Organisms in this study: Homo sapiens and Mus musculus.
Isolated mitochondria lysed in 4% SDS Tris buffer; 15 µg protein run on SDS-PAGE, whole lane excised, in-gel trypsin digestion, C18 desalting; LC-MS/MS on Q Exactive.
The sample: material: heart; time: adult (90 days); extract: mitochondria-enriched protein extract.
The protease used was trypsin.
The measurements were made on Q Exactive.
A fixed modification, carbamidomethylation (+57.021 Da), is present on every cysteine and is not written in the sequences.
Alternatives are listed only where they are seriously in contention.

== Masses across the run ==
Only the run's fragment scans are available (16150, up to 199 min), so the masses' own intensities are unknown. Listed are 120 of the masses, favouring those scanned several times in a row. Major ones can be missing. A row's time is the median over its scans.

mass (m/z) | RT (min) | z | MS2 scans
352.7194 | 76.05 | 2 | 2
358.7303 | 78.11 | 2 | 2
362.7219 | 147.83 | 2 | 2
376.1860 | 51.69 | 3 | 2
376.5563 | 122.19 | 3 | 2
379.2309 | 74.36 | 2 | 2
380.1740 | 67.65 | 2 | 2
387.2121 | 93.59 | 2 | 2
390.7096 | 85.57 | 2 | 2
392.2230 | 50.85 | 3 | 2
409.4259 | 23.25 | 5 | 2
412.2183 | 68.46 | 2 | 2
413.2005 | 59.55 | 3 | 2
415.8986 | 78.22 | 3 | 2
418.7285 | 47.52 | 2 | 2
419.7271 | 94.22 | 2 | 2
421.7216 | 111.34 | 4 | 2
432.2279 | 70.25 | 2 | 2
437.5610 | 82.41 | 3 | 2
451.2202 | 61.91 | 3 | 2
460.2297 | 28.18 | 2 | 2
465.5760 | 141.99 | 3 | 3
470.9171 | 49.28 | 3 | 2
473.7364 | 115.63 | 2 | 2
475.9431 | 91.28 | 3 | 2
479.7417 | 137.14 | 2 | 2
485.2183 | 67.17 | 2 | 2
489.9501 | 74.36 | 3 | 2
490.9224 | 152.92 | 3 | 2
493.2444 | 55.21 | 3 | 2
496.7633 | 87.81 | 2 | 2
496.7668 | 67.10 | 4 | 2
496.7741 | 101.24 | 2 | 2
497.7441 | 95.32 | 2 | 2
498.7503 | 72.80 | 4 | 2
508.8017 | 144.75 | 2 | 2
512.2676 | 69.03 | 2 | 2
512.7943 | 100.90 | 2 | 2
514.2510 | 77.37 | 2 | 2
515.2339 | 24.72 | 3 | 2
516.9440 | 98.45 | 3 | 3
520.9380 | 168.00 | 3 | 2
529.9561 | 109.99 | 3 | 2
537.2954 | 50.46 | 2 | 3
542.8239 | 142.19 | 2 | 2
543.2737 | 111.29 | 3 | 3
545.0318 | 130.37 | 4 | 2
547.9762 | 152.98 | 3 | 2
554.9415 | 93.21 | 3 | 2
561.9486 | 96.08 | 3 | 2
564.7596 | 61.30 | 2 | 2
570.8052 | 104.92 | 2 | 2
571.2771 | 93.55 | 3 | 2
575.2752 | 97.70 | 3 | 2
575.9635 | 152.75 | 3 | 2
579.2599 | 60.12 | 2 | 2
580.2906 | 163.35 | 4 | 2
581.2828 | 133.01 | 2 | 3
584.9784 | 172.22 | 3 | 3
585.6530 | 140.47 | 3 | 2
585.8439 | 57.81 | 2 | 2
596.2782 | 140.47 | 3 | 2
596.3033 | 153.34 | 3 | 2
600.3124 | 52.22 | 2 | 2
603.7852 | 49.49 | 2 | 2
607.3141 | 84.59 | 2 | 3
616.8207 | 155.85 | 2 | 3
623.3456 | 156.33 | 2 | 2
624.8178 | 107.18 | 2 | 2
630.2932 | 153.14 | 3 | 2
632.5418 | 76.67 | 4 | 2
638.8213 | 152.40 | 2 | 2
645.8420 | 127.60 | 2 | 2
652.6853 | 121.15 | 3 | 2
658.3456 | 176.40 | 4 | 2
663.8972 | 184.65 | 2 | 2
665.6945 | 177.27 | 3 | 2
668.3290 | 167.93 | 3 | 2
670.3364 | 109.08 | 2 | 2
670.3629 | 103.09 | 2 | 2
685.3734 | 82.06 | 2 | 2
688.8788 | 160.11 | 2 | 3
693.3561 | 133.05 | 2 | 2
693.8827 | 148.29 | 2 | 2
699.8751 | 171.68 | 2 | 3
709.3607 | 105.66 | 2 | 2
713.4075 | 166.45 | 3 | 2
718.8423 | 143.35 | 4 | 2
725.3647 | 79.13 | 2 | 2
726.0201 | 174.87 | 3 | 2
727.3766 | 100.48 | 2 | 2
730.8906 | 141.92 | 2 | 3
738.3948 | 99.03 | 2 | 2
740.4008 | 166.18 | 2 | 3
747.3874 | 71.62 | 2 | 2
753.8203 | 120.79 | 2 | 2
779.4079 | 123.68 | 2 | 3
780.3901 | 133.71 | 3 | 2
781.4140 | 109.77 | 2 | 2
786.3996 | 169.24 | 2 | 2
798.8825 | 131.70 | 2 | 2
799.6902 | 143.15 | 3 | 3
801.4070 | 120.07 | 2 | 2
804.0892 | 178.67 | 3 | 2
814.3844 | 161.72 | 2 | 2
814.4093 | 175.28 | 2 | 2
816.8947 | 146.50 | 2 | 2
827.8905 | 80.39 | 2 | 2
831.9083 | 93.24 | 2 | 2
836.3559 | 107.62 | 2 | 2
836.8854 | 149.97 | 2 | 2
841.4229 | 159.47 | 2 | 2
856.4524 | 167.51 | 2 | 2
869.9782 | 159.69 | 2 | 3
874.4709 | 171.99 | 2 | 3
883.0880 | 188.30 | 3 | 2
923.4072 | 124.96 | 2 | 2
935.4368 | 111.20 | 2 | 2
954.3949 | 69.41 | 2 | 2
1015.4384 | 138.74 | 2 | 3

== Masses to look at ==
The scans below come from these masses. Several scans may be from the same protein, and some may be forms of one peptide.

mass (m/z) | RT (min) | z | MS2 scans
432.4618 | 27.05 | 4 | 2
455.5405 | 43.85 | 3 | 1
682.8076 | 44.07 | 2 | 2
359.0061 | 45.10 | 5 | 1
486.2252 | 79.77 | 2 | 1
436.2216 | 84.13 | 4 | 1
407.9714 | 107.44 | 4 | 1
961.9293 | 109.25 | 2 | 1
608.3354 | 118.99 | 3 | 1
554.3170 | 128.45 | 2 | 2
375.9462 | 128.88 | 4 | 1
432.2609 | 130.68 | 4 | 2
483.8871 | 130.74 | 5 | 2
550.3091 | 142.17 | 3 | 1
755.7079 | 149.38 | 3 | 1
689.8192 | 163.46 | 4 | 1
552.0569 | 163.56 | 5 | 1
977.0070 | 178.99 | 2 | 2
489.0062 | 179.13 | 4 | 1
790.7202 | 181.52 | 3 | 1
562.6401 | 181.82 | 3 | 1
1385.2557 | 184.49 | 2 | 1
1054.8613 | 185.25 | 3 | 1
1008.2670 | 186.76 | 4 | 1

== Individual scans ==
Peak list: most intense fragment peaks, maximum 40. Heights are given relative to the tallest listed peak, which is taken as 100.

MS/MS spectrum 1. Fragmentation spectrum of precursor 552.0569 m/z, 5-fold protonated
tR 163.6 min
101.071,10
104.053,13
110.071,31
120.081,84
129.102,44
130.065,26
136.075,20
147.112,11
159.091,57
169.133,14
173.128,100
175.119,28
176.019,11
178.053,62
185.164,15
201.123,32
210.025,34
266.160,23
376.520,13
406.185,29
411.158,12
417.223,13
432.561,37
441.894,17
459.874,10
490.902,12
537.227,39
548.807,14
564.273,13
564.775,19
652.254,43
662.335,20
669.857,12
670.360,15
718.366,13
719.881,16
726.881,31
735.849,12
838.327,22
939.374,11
Peptide: HKPFVSHFM(ox)PVM(ox)FSLTWDMACR (0.99)
Fragment matches:
- 104.05: immonium M
- 110.07: immonium H
- 120.08: immonium F
- 159.09: immonium W
- 173.13: internal SL-CO
- 175.12: y1
- 201.12: internal SL
- 266.16: b2
- 376.52: b9+++
- 406.19: y3
- 411.16: y6-NH3++
- 417.22: b7++
- 441.89: b11+++
- 490.90: b12+++
- 537.23: y4
- 564.27: b9++
- 652.25: y5
- 662.34: b11++
- 735.85: b12++
- 838.33: y6
- 939.37: y7

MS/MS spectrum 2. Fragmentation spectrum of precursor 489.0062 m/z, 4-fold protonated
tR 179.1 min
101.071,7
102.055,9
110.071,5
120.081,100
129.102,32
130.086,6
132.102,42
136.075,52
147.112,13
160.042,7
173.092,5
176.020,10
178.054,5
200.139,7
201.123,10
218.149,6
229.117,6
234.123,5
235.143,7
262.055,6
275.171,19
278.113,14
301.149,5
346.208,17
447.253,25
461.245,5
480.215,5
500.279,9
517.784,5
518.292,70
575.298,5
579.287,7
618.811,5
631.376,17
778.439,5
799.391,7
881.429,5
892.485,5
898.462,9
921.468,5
Peptide: AKDINQEVYNFLATAGAK (0.99)
Fragment matches:
- 101.07: immonium Q
- 102.06: immonium E
- 120.08: immonium F
- 129.10: y1-H2O
- 130.09: y1-NH3
- 136.08: immonium Y
- 147.11: y1
- 173.09: internal AT
- 200.14: b2
- 201.12: y2-NH3
- 218.15: y2
- 229.12: internal DI
- 275.17: y3
- 278.11: internal YN
- 301.15: internal ATAG
- 346.21: y4
- 447.25: y5
- 500.28: y6-H2O
- 518.29: y6
- 579.29: b10-H2O++
- 631.38: y7
- 778.44: y8
- 799.39: b7
- 881.43: b8-NH3
- 892.49: y9
- 898.46: b8

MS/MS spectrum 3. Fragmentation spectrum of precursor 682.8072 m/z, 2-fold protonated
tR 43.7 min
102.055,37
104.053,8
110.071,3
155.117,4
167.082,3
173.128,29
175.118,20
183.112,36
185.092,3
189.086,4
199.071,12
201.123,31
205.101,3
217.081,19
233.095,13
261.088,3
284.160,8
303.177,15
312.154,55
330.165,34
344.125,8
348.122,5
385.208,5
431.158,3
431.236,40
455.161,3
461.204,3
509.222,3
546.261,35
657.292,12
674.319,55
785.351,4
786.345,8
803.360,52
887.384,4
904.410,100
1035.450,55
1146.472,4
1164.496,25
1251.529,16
Peptide: LSEMTEQDQQR (0.99)
Fragment matches:
- 102.06: immonium E
- 104.05: immonium M
- 173.13: a2
- 175.12: y1
- 183.11: b2-H2O
- 189.09: internal SE-CO
- 199.07: internal SE-H2O
- 201.12: b2
- 205.10: internal MT-CO
- 217.08: internal SE
- 233.10: internal MT
- 261.09: internal EM
- 303.18: y2
- 312.15: b3-H2O
- 330.17: b3
- 348.12: internal SEM
- 431.24: y3
- 461.20: b4
- 509.22: y8-H2O++
- 546.26: y4
- 657.29: y5-NH3
- 674.32: y5
- 785.35: y6-H2O
- 786.35: y6-NH3
- 803.36: y6
- 887.38: y7-NH3
- 904.41: y7
- 1035.45: y8
- 1146.47: y9-H2O
- 1164.50: y9
- 1251.53: y10

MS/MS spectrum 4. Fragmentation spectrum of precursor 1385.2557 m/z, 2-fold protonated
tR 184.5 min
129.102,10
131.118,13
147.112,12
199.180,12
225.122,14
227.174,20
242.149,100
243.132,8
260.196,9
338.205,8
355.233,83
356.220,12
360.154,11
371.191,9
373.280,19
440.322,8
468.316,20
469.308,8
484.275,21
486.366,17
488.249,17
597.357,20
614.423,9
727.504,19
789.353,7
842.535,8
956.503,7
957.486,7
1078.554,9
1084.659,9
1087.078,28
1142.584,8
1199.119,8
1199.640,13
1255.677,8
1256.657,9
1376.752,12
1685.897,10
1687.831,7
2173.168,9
Peptide: LQLLEPFDKWDGKDLEDLQILIK (0.99)
Fragment matches:
- 129.10: y1-H2O
- 147.11: y1
- 199.18: internal LL-CO
- 225.12: b2-NH3
- 227.17: internal LL
- 242.15: b2
- 243.13: internal LE
- 260.20: y2
- 338.21: b3-NH3
- 355.23: b3
- 356.22: internal LLE
- 360.15: internal PFD
- 373.28: y3
- 440.32: a4
- 468.32: b4
- 484.28: internal QLLE
- 486.37: y4
- 488.25: internal PFDK
- 597.36: b5
- 614.42: y5
- 727.50: y6
- 789.35: internal PFDKWD
- 842.54: y7
- 956.50: b8
- 1078.55: b18++
- 1084.66: y9
- 1087.08: y18++
- 1142.58: b19++
- 1199.12: b20++
- 1199.64: y20-NH3++
- 1255.68: b21++
- 1376.75: precursor-NH3++
- 1685.90: y14
- 2173.17: y18

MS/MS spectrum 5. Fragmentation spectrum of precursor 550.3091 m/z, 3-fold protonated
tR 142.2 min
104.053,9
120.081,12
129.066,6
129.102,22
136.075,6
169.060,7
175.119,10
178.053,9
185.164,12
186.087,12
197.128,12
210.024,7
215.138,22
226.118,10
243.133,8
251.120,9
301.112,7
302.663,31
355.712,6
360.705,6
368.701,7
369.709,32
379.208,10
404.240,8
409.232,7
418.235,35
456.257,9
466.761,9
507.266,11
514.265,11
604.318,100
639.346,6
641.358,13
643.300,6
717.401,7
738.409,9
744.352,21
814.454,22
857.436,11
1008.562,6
Peptide: GQDIKVPPPLPQFGR (0.99)
Fragment matches:
- 120.08: immonium F
- 169.06: b2-NH3
- 175.12: y1
- 186.09: b2
- 197.13: internal VP
- 226.12: internal PQ
- 301.11: b3
- 302.66: y5++
- 360.71: b7-H2O++
- 369.71: b7++
- 379.21: y3
- 409.23: b8-H2O++
- 418.24: b8++
- 456.26: y8++
- 466.76: b9++
- 507.27: y4
- 604.32: y5
- 641.36: b6
- 717.40: y6
- 738.41: b7
- 814.45: y7
- 1008.56: y9

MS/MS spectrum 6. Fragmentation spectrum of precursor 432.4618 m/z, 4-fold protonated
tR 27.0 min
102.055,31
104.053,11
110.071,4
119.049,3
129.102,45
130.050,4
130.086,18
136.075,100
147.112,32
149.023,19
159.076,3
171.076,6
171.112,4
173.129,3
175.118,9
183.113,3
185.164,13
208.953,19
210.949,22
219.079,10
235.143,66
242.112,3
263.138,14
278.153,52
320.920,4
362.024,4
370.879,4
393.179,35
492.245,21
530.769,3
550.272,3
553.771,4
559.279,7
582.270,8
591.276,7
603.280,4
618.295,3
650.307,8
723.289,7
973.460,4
Peptide: YVNKKEQESEVDMK (0.90)
Fragment matches:
- 102.06: immonium E
- 104.05: immonium M
- 129.10: y1-H2O
- 130.09: y1-NH3
- 136.08: immonium Y
- 147.11: y1
- 235.14: a2
- 263.14: b2
- 278.15: y2
- 393.18: y3
- 492.25: y4
- 553.77: b9++
- 603.28: y5-H2O
- 618.30: b10++

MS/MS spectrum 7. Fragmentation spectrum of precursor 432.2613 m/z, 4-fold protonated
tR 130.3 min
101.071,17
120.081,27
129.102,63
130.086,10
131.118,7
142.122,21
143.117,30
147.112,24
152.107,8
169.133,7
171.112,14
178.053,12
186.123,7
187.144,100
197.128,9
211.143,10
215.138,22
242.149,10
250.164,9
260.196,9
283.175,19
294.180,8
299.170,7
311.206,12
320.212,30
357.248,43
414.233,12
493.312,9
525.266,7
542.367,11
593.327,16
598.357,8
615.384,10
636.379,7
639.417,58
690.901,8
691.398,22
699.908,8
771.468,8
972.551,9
Peptide: LTIQGLKDFAPGKPLK (0.99)
Fragment matches:
- 101.07: immonium Q
- 120.08: immonium F
- 129.10: y1-H2O
- 130.09: y1-NH3
- 143.12: internal GL-CO
- 147.11: y1
- 171.11: internal GL
- 186.12: internal GK
- 187.14: a2
- 197.13: b2-H2O
- 211.14: internal PL
- 215.14: b2
- 242.15: internal IQ
- 260.20: y2
- 283.18: internal PGK
- 299.17: internal IQG
- 320.21: y6++
- 357.25: y3
- 414.23: internal GLKD
- 493.31: internal PGKPL
- 542.37: y5
- 598.36: y11-H2O++
- 639.42: y6
- 690.90: y13-H2O++
- 691.40: y13-NH3++
- 699.91: y13++
- 972.55: y9

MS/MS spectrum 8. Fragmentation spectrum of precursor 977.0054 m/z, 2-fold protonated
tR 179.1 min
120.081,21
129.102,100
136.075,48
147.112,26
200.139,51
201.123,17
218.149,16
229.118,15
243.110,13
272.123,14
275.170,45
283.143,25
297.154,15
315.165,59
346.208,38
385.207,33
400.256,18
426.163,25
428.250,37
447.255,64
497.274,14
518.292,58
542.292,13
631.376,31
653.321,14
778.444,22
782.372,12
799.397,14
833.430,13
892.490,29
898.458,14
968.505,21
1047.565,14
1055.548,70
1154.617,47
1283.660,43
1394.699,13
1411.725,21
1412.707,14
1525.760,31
Same neutral mass as scan 2, in a different charge state and at about the same time. Recurring here: scan 2's y2, y3, y4, y5, y6, y7, y8 and y9.
Peptide: AKDINQEVYNFLATAGAK (0.99)
Fragment matches:
- 120.08: immonium F
- 129.10: y1-H2O
- 136.08: immonium Y
- 147.11: y1
- 200.14: b2
- 201.12: y2-NH3
- 218.15: y2
- 229.12: internal DI
- 243.11: internal NQ
- 275.17: y3
- 297.15: b3-H2O
- 315.17: b3
- 346.21: y4
- 400.26: a4
- 428.25: b4
- 447.26: y5
- 518.29: y6
- 542.29: b5
- 631.38: y7
- 653.32: b6-NH3
- 778.44: y8
- 782.37: b7-NH3
- 799.40: b7
- 892.49: y9
- 898.46: b8
- 1055.55: y10
- 1154.62: y11
- 1283.66: y12
- 1394.70: y13-NH3
- 1411.73: y13
- 1525.76: y14

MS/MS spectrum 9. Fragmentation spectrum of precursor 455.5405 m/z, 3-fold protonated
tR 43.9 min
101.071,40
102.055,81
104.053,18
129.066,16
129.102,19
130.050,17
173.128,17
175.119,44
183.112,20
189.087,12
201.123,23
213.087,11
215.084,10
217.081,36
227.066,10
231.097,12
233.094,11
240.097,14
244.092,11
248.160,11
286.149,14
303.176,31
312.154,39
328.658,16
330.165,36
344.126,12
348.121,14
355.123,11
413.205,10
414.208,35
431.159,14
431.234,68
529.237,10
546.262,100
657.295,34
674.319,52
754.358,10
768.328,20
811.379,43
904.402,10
The same neutral mass as scan 3, at another charge and at about the same time. Shared peaks include that scan's b2, b3, y1, y2, y3, y4, y5 and y7.
Peptide: LSEMTEQDQQR (0.99)
Fragment matches:
- 101.07: immonium Q
- 102.06: immonium E
- 104.05: immonium M
- 173.13: a2
- 175.12: y1
- 183.11: b2-H2O
- 189.09: internal SE-CO
- 201.12: b2
- 213.09: internal TE-H2O
- 215.08: internal MT-H2O
- 217.08: internal SE
- 231.10: internal TE
- 233.09: internal MT
- 244.09: internal QD
- 286.15: y2-NH3
- 303.18: y2
- 312.15: b3-H2O
- 328.66: y5-H2O++
- 330.17: b3
- 348.12: internal SEM
- 414.21: y3-NH3
- 431.23: y3
- 529.24: y4-NH3
- 546.26: y4
- 657.30: y5-NH3
- 674.32: y5
- 904.40: y7

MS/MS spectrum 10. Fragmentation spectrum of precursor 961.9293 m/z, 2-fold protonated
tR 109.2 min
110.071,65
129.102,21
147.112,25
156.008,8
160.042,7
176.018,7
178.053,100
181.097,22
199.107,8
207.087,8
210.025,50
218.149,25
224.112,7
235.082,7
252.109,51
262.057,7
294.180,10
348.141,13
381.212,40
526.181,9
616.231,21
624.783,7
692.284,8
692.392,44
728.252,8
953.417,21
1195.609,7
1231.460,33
Peptide: HNNCMAECLTPTIYAK (0.90)
Fragment matches:
- 110.07: immonium H
- 129.10: y1-H2O
- 147.11: y1
- 181.10: internal TP-H2O
- 199.11: internal TP
- 218.15: y2
- 224.11: a2
- 235.08: b2-NH3
- 252.11: b2
- 348.14: b3-H2O
- 381.21: y3
- 526.18: b4
- 616.23: b10++
- 692.39: y6
- 728.25: b6
- 953.42: precursor-NH3++
- 1195.61: y10
- 1231.46: b10

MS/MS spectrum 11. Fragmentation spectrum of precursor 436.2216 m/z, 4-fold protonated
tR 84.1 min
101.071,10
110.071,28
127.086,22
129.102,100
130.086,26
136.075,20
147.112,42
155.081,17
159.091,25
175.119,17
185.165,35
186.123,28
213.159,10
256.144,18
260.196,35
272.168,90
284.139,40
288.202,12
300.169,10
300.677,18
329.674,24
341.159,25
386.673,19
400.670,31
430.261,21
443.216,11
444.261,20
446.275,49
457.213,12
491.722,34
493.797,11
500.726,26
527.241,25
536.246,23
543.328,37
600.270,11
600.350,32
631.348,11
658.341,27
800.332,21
Peptide: GKCTTDHISAAGPWLK (0.99)
Fragment matches:
- 110.07: immonium H
- 127.09: internal GP-CO
- 129.10: y1-H2O
- 130.09: y1-NH3
- 147.11: y1
- 155.08: internal GP
- 159.09: immonium W
- 186.12: b2
- 256.14: internal PW-CO
- 260.20: y2
- 272.17: y4++
- 284.14: internal PW
- 300.17: internal WL
- 300.68: y5++
- 341.16: internal GPW
- 400.67: b7++
- 446.28: y3
- 457.21: b8++
- 491.72: b9-H2O++
- 500.73: b9++
- 527.24: b10-H2O++
- 536.25: b10++
- 543.33: y4
- 600.27: b12++
- 600.35: y5
- 800.33: b7

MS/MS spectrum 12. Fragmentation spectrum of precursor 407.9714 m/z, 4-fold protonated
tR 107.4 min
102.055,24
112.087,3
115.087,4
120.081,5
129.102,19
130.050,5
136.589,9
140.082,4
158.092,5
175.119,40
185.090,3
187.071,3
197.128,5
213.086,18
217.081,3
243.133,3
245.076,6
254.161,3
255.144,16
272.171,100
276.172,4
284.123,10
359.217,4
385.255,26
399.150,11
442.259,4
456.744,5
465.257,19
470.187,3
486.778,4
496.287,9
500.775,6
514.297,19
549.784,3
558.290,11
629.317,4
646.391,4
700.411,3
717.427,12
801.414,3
Peptide: KFKLEAPDADELPR (0.99)
Fragment matches:
- 102.06: immonium E
- 112.09: immonium R-NH3
- 120.08: immonium F
- 136.59: y2++
- 158.09: y1-NH3
- 175.12: y1
- 185.09: internal PD-CO
- 187.07: internal DA
- 213.09: internal PD
- 217.08: internal DE-CO
- 243.13: internal LE
- 245.08: internal DE
- 254.16: y2-H2O
- 255.14: y2-NH3
- 272.17: y2
- 276.17: b2
- 284.12: internal APD
- 359.22: b6++
- 385.26: y3
- 399.15: internal PDAD
- 456.74: b8-NH3++
- 465.26: b8++
- 496.29: y4-H2O
- 500.78: b9++
- 514.30: y4
- 558.29: b10++
- 646.39: b5
- 717.43: b6

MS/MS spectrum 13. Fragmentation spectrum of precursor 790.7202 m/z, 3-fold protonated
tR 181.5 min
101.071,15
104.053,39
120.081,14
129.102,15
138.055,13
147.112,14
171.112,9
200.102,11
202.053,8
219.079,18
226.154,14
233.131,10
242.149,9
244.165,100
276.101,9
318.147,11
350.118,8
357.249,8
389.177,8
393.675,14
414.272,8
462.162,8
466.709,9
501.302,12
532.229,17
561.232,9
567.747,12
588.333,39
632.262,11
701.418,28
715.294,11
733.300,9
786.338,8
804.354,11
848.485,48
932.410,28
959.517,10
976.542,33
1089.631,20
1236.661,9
Peptide: VAM(ox)QDATAQMAM(ox)LQFISSGLPK (0.99)
Fragment matches:
- 101.07: immonium Q
- 104.05: immonium M
- 120.08: immonium F
- 129.10: y1-H2O
- 147.11: y1
- 171.11: b2
- 200.10: internal AQ
- 219.08: internal AM(ox)
- 226.15: y2-H2O
- 242.15: y5-H2O++
- 244.17: y2
- 276.10: internal M(ox)Q
- 318.15: b3
- 350.12: internal MAM(ox)
- 357.25: y3
- 414.27: y4
- 462.16: internal AM(ox)QD
- 501.30: y5
- 561.23: b5
- 588.33: y6
- 632.26: b6
- 701.42: y7
- 786.34: b8-H2O
- 804.35: b8
- 848.49: y8
- 932.41: b9
- 959.52: y9-NH3
- 976.54: y9
- 1089.63: y10
- 1236.66: y11

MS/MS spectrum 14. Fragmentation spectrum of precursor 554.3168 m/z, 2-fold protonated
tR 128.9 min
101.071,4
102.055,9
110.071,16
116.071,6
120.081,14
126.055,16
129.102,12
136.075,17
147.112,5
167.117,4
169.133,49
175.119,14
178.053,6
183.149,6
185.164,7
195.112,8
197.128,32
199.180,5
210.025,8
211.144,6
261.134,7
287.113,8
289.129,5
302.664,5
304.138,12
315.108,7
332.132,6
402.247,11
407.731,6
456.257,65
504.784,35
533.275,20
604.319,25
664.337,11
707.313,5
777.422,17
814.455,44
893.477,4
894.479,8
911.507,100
Relative to scan 5, this peptide measures about 541.29 Da lighter. Recurring here: that scan's y1, y5, y5++, y7 and y8++. Moved by the same mass: scan 5's b7 to 197.13 (b2 here).
Peptide: VPPPLPQFGR (0.99)
Fragment matches:
- 101.07: immonium Q
- 120.08: immonium F
- 167.12: internal PP-CO
- 169.13: a2
- 175.12: y1
- 183.15: internal PL-CO
- 195.11: internal PP
- 197.13: b2
- 211.14: internal PL
- 302.66: y5++
- 407.73: y7++
- 456.26: y8++
- 504.78: y9++
- 604.32: y5
- 814.46: y7
- 894.48: y8-NH3
- 911.51: y8

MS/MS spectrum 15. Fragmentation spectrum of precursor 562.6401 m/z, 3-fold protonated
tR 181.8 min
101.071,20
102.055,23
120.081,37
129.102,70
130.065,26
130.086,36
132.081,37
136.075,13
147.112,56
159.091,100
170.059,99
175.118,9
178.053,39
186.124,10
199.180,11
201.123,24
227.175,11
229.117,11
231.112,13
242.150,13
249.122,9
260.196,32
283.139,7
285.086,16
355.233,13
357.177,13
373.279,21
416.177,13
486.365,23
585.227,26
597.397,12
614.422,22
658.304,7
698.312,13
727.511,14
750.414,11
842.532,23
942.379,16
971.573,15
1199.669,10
Compared with scan 4, the neutral mass is about 1083.60 Da lighter. Shared peaks include that scan's y1, y2, y3, y4, y5, y6 and y7.
Peptide: WDGKDLEDLQILIK (0.99)
Fragment matches:
- 101.07: immonium Q
- 102.06: immonium E
- 129.10: y1-H2O
- 130.09: y1-NH3
- 147.11: y1
- 159.09: immonium W
- 186.12: internal GK
- 199.18: internal IL-CO
- 201.12: internal DL-CO
- 227.18: internal IL
- 229.12: internal DL
- 242.15: internal LQ
- 260.20: y2
- 355.23: internal LQI
- 357.18: internal DLQ
- 373.28: y3
- 416.18: internal DGKD
- 486.37: y4
- 585.23: b5-NH3
- 597.40: y5-NH3
- 614.42: y5
- 698.31: b6-NH3
- 727.51: y6
- 750.41: y13++
- 842.53: y7
- 942.38: b8-NH3
- 971.57: y8

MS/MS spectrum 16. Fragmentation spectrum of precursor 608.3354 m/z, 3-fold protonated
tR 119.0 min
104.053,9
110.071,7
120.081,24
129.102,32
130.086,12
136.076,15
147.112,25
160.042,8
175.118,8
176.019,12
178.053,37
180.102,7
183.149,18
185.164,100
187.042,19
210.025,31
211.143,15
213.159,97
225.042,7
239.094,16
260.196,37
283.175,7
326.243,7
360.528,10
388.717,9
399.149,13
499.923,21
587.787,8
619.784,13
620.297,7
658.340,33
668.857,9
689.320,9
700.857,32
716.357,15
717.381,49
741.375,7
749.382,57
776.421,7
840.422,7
Peptide: VILPPGKELAM(ox)PGEDLK (0.90)
Fragment matches:
- 104.05: immonium M
- 129.10: y1-H2O
- 130.09: y1-NH3
- 147.11: y1
- 183.15: internal LP-CO
- 185.16: a2
- 211.14: internal LP
- 213.16: b2
- 260.20: y2
- 283.18: internal PGK
- 326.24: b3
- 399.15: internal PGED
- 499.92: y14+++
- 658.34: y6
- 668.86: y13-CH4SO++
- 700.86: y13++
- 717.38: y14-CH4SO++
- 741.38: y7-CH4SO
- 749.38: y14++

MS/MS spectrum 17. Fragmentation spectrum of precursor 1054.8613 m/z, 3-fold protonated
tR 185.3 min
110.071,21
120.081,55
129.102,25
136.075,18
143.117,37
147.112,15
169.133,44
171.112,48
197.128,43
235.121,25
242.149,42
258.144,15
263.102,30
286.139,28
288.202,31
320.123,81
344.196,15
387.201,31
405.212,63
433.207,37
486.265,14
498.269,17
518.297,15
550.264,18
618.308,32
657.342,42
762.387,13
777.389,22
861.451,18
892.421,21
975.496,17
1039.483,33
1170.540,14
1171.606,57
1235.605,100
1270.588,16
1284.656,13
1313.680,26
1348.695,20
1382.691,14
Peptide: FDGILGMGYPHISVNNVLPVFDNLM(ox)QQK (0.90)
Fragment matches:
- 110.07: immonium H
- 120.08: immonium F
- 129.10: y1-H2O
- 136.08: immonium Y
- 143.12: internal GI-CO
- 147.11: y1
- 169.13: internal PV-CO
- 171.11: internal GI
- 197.13: internal PV
- 235.12: internal PH
- 258.14: y2-NH3
- 263.10: b2
- 286.14: internal DGI
- 320.12: b3
- 344.20: internal PVF
- 405.21: a4
- 433.21: b4
- 486.27: y4-CH4SO
- 550.26: y4
- 618.31: y10++
- 777.39: y6
- 892.42: y7
- 1039.48: y8
- 1170.54: b11-H2O
- 1171.61: y10-CH4SO
- 1235.61: y10
- 1348.70: y11

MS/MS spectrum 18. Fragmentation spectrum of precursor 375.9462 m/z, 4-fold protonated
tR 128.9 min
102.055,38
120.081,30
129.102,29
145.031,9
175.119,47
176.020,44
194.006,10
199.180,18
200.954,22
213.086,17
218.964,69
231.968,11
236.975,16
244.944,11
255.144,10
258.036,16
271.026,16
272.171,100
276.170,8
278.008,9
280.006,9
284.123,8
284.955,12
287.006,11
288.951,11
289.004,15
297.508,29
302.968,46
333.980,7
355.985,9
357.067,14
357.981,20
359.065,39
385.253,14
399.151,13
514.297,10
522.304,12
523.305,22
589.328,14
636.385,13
Compared with scan 12, this peptide measures about 128.10 Da lighter. Shared peaks include scan 12's y1, y2, y3 and y4. Moved by the same mass: scan 12's b6 to 589.33 (b5 here).
Peptide: FKLEAPDADELPR (0.99)
Fragment matches:
- 102.06: immonium E
- 120.08: immonium F
- 175.12: y1
- 255.14: y2-NH3
- 272.17: y2
- 276.17: b2
- 284.12: internal APD
- 385.25: y3
- 399.15: internal PDAD
- 514.30: y4
- 589.33: b5

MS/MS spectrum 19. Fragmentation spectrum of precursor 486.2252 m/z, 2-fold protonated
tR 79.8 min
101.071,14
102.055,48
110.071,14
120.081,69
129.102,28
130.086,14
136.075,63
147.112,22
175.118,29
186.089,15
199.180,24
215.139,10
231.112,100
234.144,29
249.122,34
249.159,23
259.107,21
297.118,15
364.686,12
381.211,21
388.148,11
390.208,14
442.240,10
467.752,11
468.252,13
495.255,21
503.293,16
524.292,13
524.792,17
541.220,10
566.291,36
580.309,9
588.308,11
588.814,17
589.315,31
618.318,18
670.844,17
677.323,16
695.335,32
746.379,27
Peptide: EFEANFSK (0.99)
Fragment matches:
- 102.06: a1
- 120.08: immonium F
- 129.10: y1-H2O
- 130.09: y1-NH3
- 147.11: y1
- 234.14: y2
- 249.12: a2
- 259.11: b2-H2O
- 381.21: y3
- 388.15: b3-H2O
- 495.26: y4
- 566.29: y5
- 677.32: y6-H2O
- 695.34: y6
Looks chimeric with: ILQDIASGR (2+), giving y1 175.12, y4 390.21, y5 503.29, y6 618.32, y7 746.38

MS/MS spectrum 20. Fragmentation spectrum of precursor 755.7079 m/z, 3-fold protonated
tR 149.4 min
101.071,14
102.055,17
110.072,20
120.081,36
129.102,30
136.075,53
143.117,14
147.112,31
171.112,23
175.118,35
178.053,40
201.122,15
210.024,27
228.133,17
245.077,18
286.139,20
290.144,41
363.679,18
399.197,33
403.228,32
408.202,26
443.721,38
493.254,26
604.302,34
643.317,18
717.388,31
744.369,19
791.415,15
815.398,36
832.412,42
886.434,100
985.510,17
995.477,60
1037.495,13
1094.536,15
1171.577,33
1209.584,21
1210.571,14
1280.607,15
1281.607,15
Peptide: RGTGGVDTAAVADVYDISNIDR (0.99)
Fragment matches:
- 136.08: immonium Y
- 143.12: internal AV-CO
- 171.11: internal AV
- 175.12: y1
- 201.12: internal IS
- 228.13: internal NI
- 286.14: internal VAD
- 290.14: y2
- 363.68: b8-H2O++
- 399.20: b9-H2O++
- 403.23: y3
- 408.20: b9++
- 443.72: b10++
- 493.25: b11++
- 604.30: y5
- 643.32: b7
- 717.39: y6
- 815.40: b9
- 832.41: y7
- 886.43: b10
- 985.51: b11
- 995.48: y8
- 1037.50: b21-NH3++
- 1094.54: y9
- 1171.58: b13
- 1280.61: y11
- 1281.61: y11 isotope

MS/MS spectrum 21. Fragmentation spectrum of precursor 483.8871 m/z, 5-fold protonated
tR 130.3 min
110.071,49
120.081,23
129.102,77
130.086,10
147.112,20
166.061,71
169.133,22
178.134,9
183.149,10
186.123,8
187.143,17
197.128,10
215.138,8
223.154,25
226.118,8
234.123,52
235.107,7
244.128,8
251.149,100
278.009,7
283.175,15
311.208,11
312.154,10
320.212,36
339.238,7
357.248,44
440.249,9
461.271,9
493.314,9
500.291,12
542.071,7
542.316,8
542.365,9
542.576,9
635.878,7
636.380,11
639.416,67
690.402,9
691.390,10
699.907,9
Relative to scan 7, this peptide measures about 689.38 Da heavier. Shared peaks include scan 7's y1, y3, y5, y6, y6++ and y13++.
Peptide: IHPVDKLTIQGLKDFAPGKPLK (0.90)
Fragment matches:
- 110.07: immonium H
- 120.08: immonium F
- 129.10: y1-H2O
- 130.09: y1-NH3
- 147.11: y1
- 169.13: internal PV-CO
- 186.12: internal GK
- 187.14: internal LT-CO
- 197.13: internal PV
- 215.14: internal LT
- 223.15: a2
- 226.12: internal APG
- 244.13: internal DK
- 251.15: b2
- 283.18: internal PGK
- 312.15: internal PVD
- 320.21: y6++
- 339.24: y3-H2O
- 357.25: y3
- 440.25: internal PVDK
- 461.27: y21^5
- 493.31: internal PGKPL
- 542.32: y10-NH3++
- 542.37: y5
- 635.88: y12++
- 636.38: y12++ isotope
- 639.42: y6
- 691.39: y13-NH3++
- 699.91: y13++

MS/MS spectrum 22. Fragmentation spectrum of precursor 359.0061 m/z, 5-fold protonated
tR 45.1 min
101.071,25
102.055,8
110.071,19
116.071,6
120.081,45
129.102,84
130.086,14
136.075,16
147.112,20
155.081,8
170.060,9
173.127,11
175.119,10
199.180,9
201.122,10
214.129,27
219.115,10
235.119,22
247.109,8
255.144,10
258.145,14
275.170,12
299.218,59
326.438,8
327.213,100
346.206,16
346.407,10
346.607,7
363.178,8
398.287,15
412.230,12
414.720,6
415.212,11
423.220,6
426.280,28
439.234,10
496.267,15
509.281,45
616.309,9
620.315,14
Peptide: RGLVM(ox)VKPGSIQPHQK (0.99)
Fragment matches:
- 101.07: immonium Q
- 110.07: immonium H
- 129.10: y1-H2O
- 130.09: y1-NH3
- 147.11: y1
- 155.08: internal PG
- 173.13: internal SI-CO
- 201.12: internal SI
- 214.13: b2
- 219.12: internal VM(ox)-CO
- 235.12: internal PH
- 247.11: internal VM(ox)
- 255.14: y4++
- 258.15: y2-NH3
- 275.17: y2
- 299.22: a3
- 327.21: b3
- 346.21: precursor-CH4SO^5
- 346.41: precursor-CH4SO^5 isotope
- 346.61: precursor-CH4SO^5 2nd isotope
- 363.18: internal QPH
- 398.29: a4
- 412.23: y3
- 426.28: b4
- 496.27: y9++
- 509.28: y4
- 620.32: y5-NH3

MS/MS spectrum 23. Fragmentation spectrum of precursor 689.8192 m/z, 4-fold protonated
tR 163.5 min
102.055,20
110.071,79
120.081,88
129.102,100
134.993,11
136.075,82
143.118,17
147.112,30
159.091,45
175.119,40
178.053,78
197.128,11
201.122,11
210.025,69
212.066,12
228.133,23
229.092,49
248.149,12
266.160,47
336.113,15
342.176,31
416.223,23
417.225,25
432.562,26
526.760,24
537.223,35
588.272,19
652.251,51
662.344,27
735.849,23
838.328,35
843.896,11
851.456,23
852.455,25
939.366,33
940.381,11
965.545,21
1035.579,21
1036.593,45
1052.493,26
Same neutral mass as scan 1, in a different charge state and at about the same time. The peaks in common include that scan's b7++, b11++, b12++, y1, y4, y5, y6 and y7.
Peptide: HKPFVSHFM(ox)PVM(ox)FSLTWDMACR (0.90)
Fragment matches:
- 110.07: immonium H
- 120.08: immonium F
- 159.09: immonium W
- 175.12: y1
- 197.13: internal PV
- 201.12: internal SL
- 248.15: b2-H2O
- 266.16: b2
- 417.23: b7++
- 537.22: y4
- 652.25: y5
- 662.34: b11++
- 735.85: b12++
- 838.33: y6
- 843.90: b14-H2O++
- 939.37: y7

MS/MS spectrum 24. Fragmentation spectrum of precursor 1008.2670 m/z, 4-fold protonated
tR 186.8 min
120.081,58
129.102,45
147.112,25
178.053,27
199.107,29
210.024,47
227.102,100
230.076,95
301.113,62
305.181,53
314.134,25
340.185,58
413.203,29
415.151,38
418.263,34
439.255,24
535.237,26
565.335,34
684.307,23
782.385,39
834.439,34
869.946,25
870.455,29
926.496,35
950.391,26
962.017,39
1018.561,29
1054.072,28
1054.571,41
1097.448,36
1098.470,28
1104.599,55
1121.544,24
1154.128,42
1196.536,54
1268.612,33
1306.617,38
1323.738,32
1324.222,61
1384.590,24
Peptide: NDANPETHAFVTSPEIVTALAIAGTLKFNPETDFLTGK (0.99)
Fragment matches:
- 120.08: immonium F
- 129.10: y1-H2O
- 147.11: y1
- 199.11: internal PE-CO
- 227.10: internal PE
- 230.08: b2
- 301.11: b3
- 305.18: y3
- 314.13: internal SPE
- 340.19: internal PEI
- 415.15: b4
- 418.26: y4
- 439.26: internal PEIV
- 565.34: y5
- 684.31: b13-NH3++
- 834.44: y15++
- 869.95: y16++
- 870.46: y16++ isotope
- 926.50: y17++
- 950.39: b9
- 962.02: y18++
- 1018.56: y19++
- 1054.07: y20++
- 1054.57: y20++ isotope
- 1097.45: b10
- 1104.60: y21++
- 1121.54: y10
- 1154.13: y22++
- 1196.54: b11
- 1268.61: y11
- 1323.74: y25++
- 1384.59: b13

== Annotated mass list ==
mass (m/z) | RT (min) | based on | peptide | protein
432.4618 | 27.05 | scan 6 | YVNKKEQESEVDMK | Ndufs8
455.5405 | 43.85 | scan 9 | LSEMTEQDQQR | Ckmt2
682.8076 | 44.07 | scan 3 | LSEMTEQDQQR | Ckmt2
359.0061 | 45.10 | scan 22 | RGLVM(ox)VKPGSIQPHQK | Tufm
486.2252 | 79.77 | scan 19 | EFEANFSK | Mterf2
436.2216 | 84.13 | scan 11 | GKCTTDHISAAGPWLK | Aco2
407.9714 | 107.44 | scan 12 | KFKLEAPDADELPR | Aco2
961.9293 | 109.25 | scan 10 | HNNCMAECLTPTIYAK | Ckmt2
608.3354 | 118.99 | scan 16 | VILPPGKELAM(ox)PGEDLK | Tufm
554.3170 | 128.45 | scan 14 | VPPPLPQFGR | Ckmt2
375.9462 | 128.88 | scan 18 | FKLEAPDADELPR | Aco2
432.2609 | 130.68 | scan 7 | LTIQGLKDFAPGKPLK | Aco2
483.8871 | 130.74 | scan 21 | IHPVDKLTIQGLKDFAPGKPLK | Aco2
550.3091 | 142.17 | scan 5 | GQDIKVPPPLPQFGR | Ckmt2
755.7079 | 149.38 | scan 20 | RGTGGVDTAAVADVYDISNIDR | Ckmt2
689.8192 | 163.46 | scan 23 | HKPFVSHFM(ox)PVM(ox)FSLTWDMACR | Tufm
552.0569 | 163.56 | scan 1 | HKPFVSHFM(ox)PVM(ox)FSLTWDMACR | Tufm
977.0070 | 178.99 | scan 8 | AKDINQEVYNFLATAGAK | Aco2
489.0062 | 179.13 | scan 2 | AKDINQEVYNFLATAGAK | Aco2
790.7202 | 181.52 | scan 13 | VAM(ox)QDATAQMAM(ox)LQFISSGLPK | Aco2
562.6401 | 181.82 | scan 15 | WDGKDLEDLQILIK | Aco2
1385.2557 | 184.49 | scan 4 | LQLLEPFDKWDGKDLEDLQILIK | Aco2
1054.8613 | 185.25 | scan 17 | FDGILGMGYPHISVNNVLPVFDNLM(ox)QQK | Ctsd
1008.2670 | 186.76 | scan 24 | NDANPETHAFVTSPEIVTALAIAGTLKFNPETDFLTGK | Aco2

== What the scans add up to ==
- Scans 1, 16, 22 and 23: 3 peptides of Elongation factor Tu, mitochondrial (Tufm, Q8BFR5). These scans cover residues 336-351 and 367-405 of its 452 residues.
- Scans 2, 4, 7, 8, 11, 12, 13, 15, 18, 21 and 24: 10 peptides of Aconitate hydratase, mitochondrial (Aco2, Q99KI0). These scans cover residues 96-117, 143-160, 480-517, 521-534, 565-587, 590-605 and 718-739 of its 780 residues.
- Scans 3, 5, 9, 10, 14 and 20: 5 peptides of Creatine kinase S-type, mitochondrial (Ckmt2, Q6P8J7). These scans cover residues 60-75, 210-220, 354-375 and 404-418 of its 419 residues.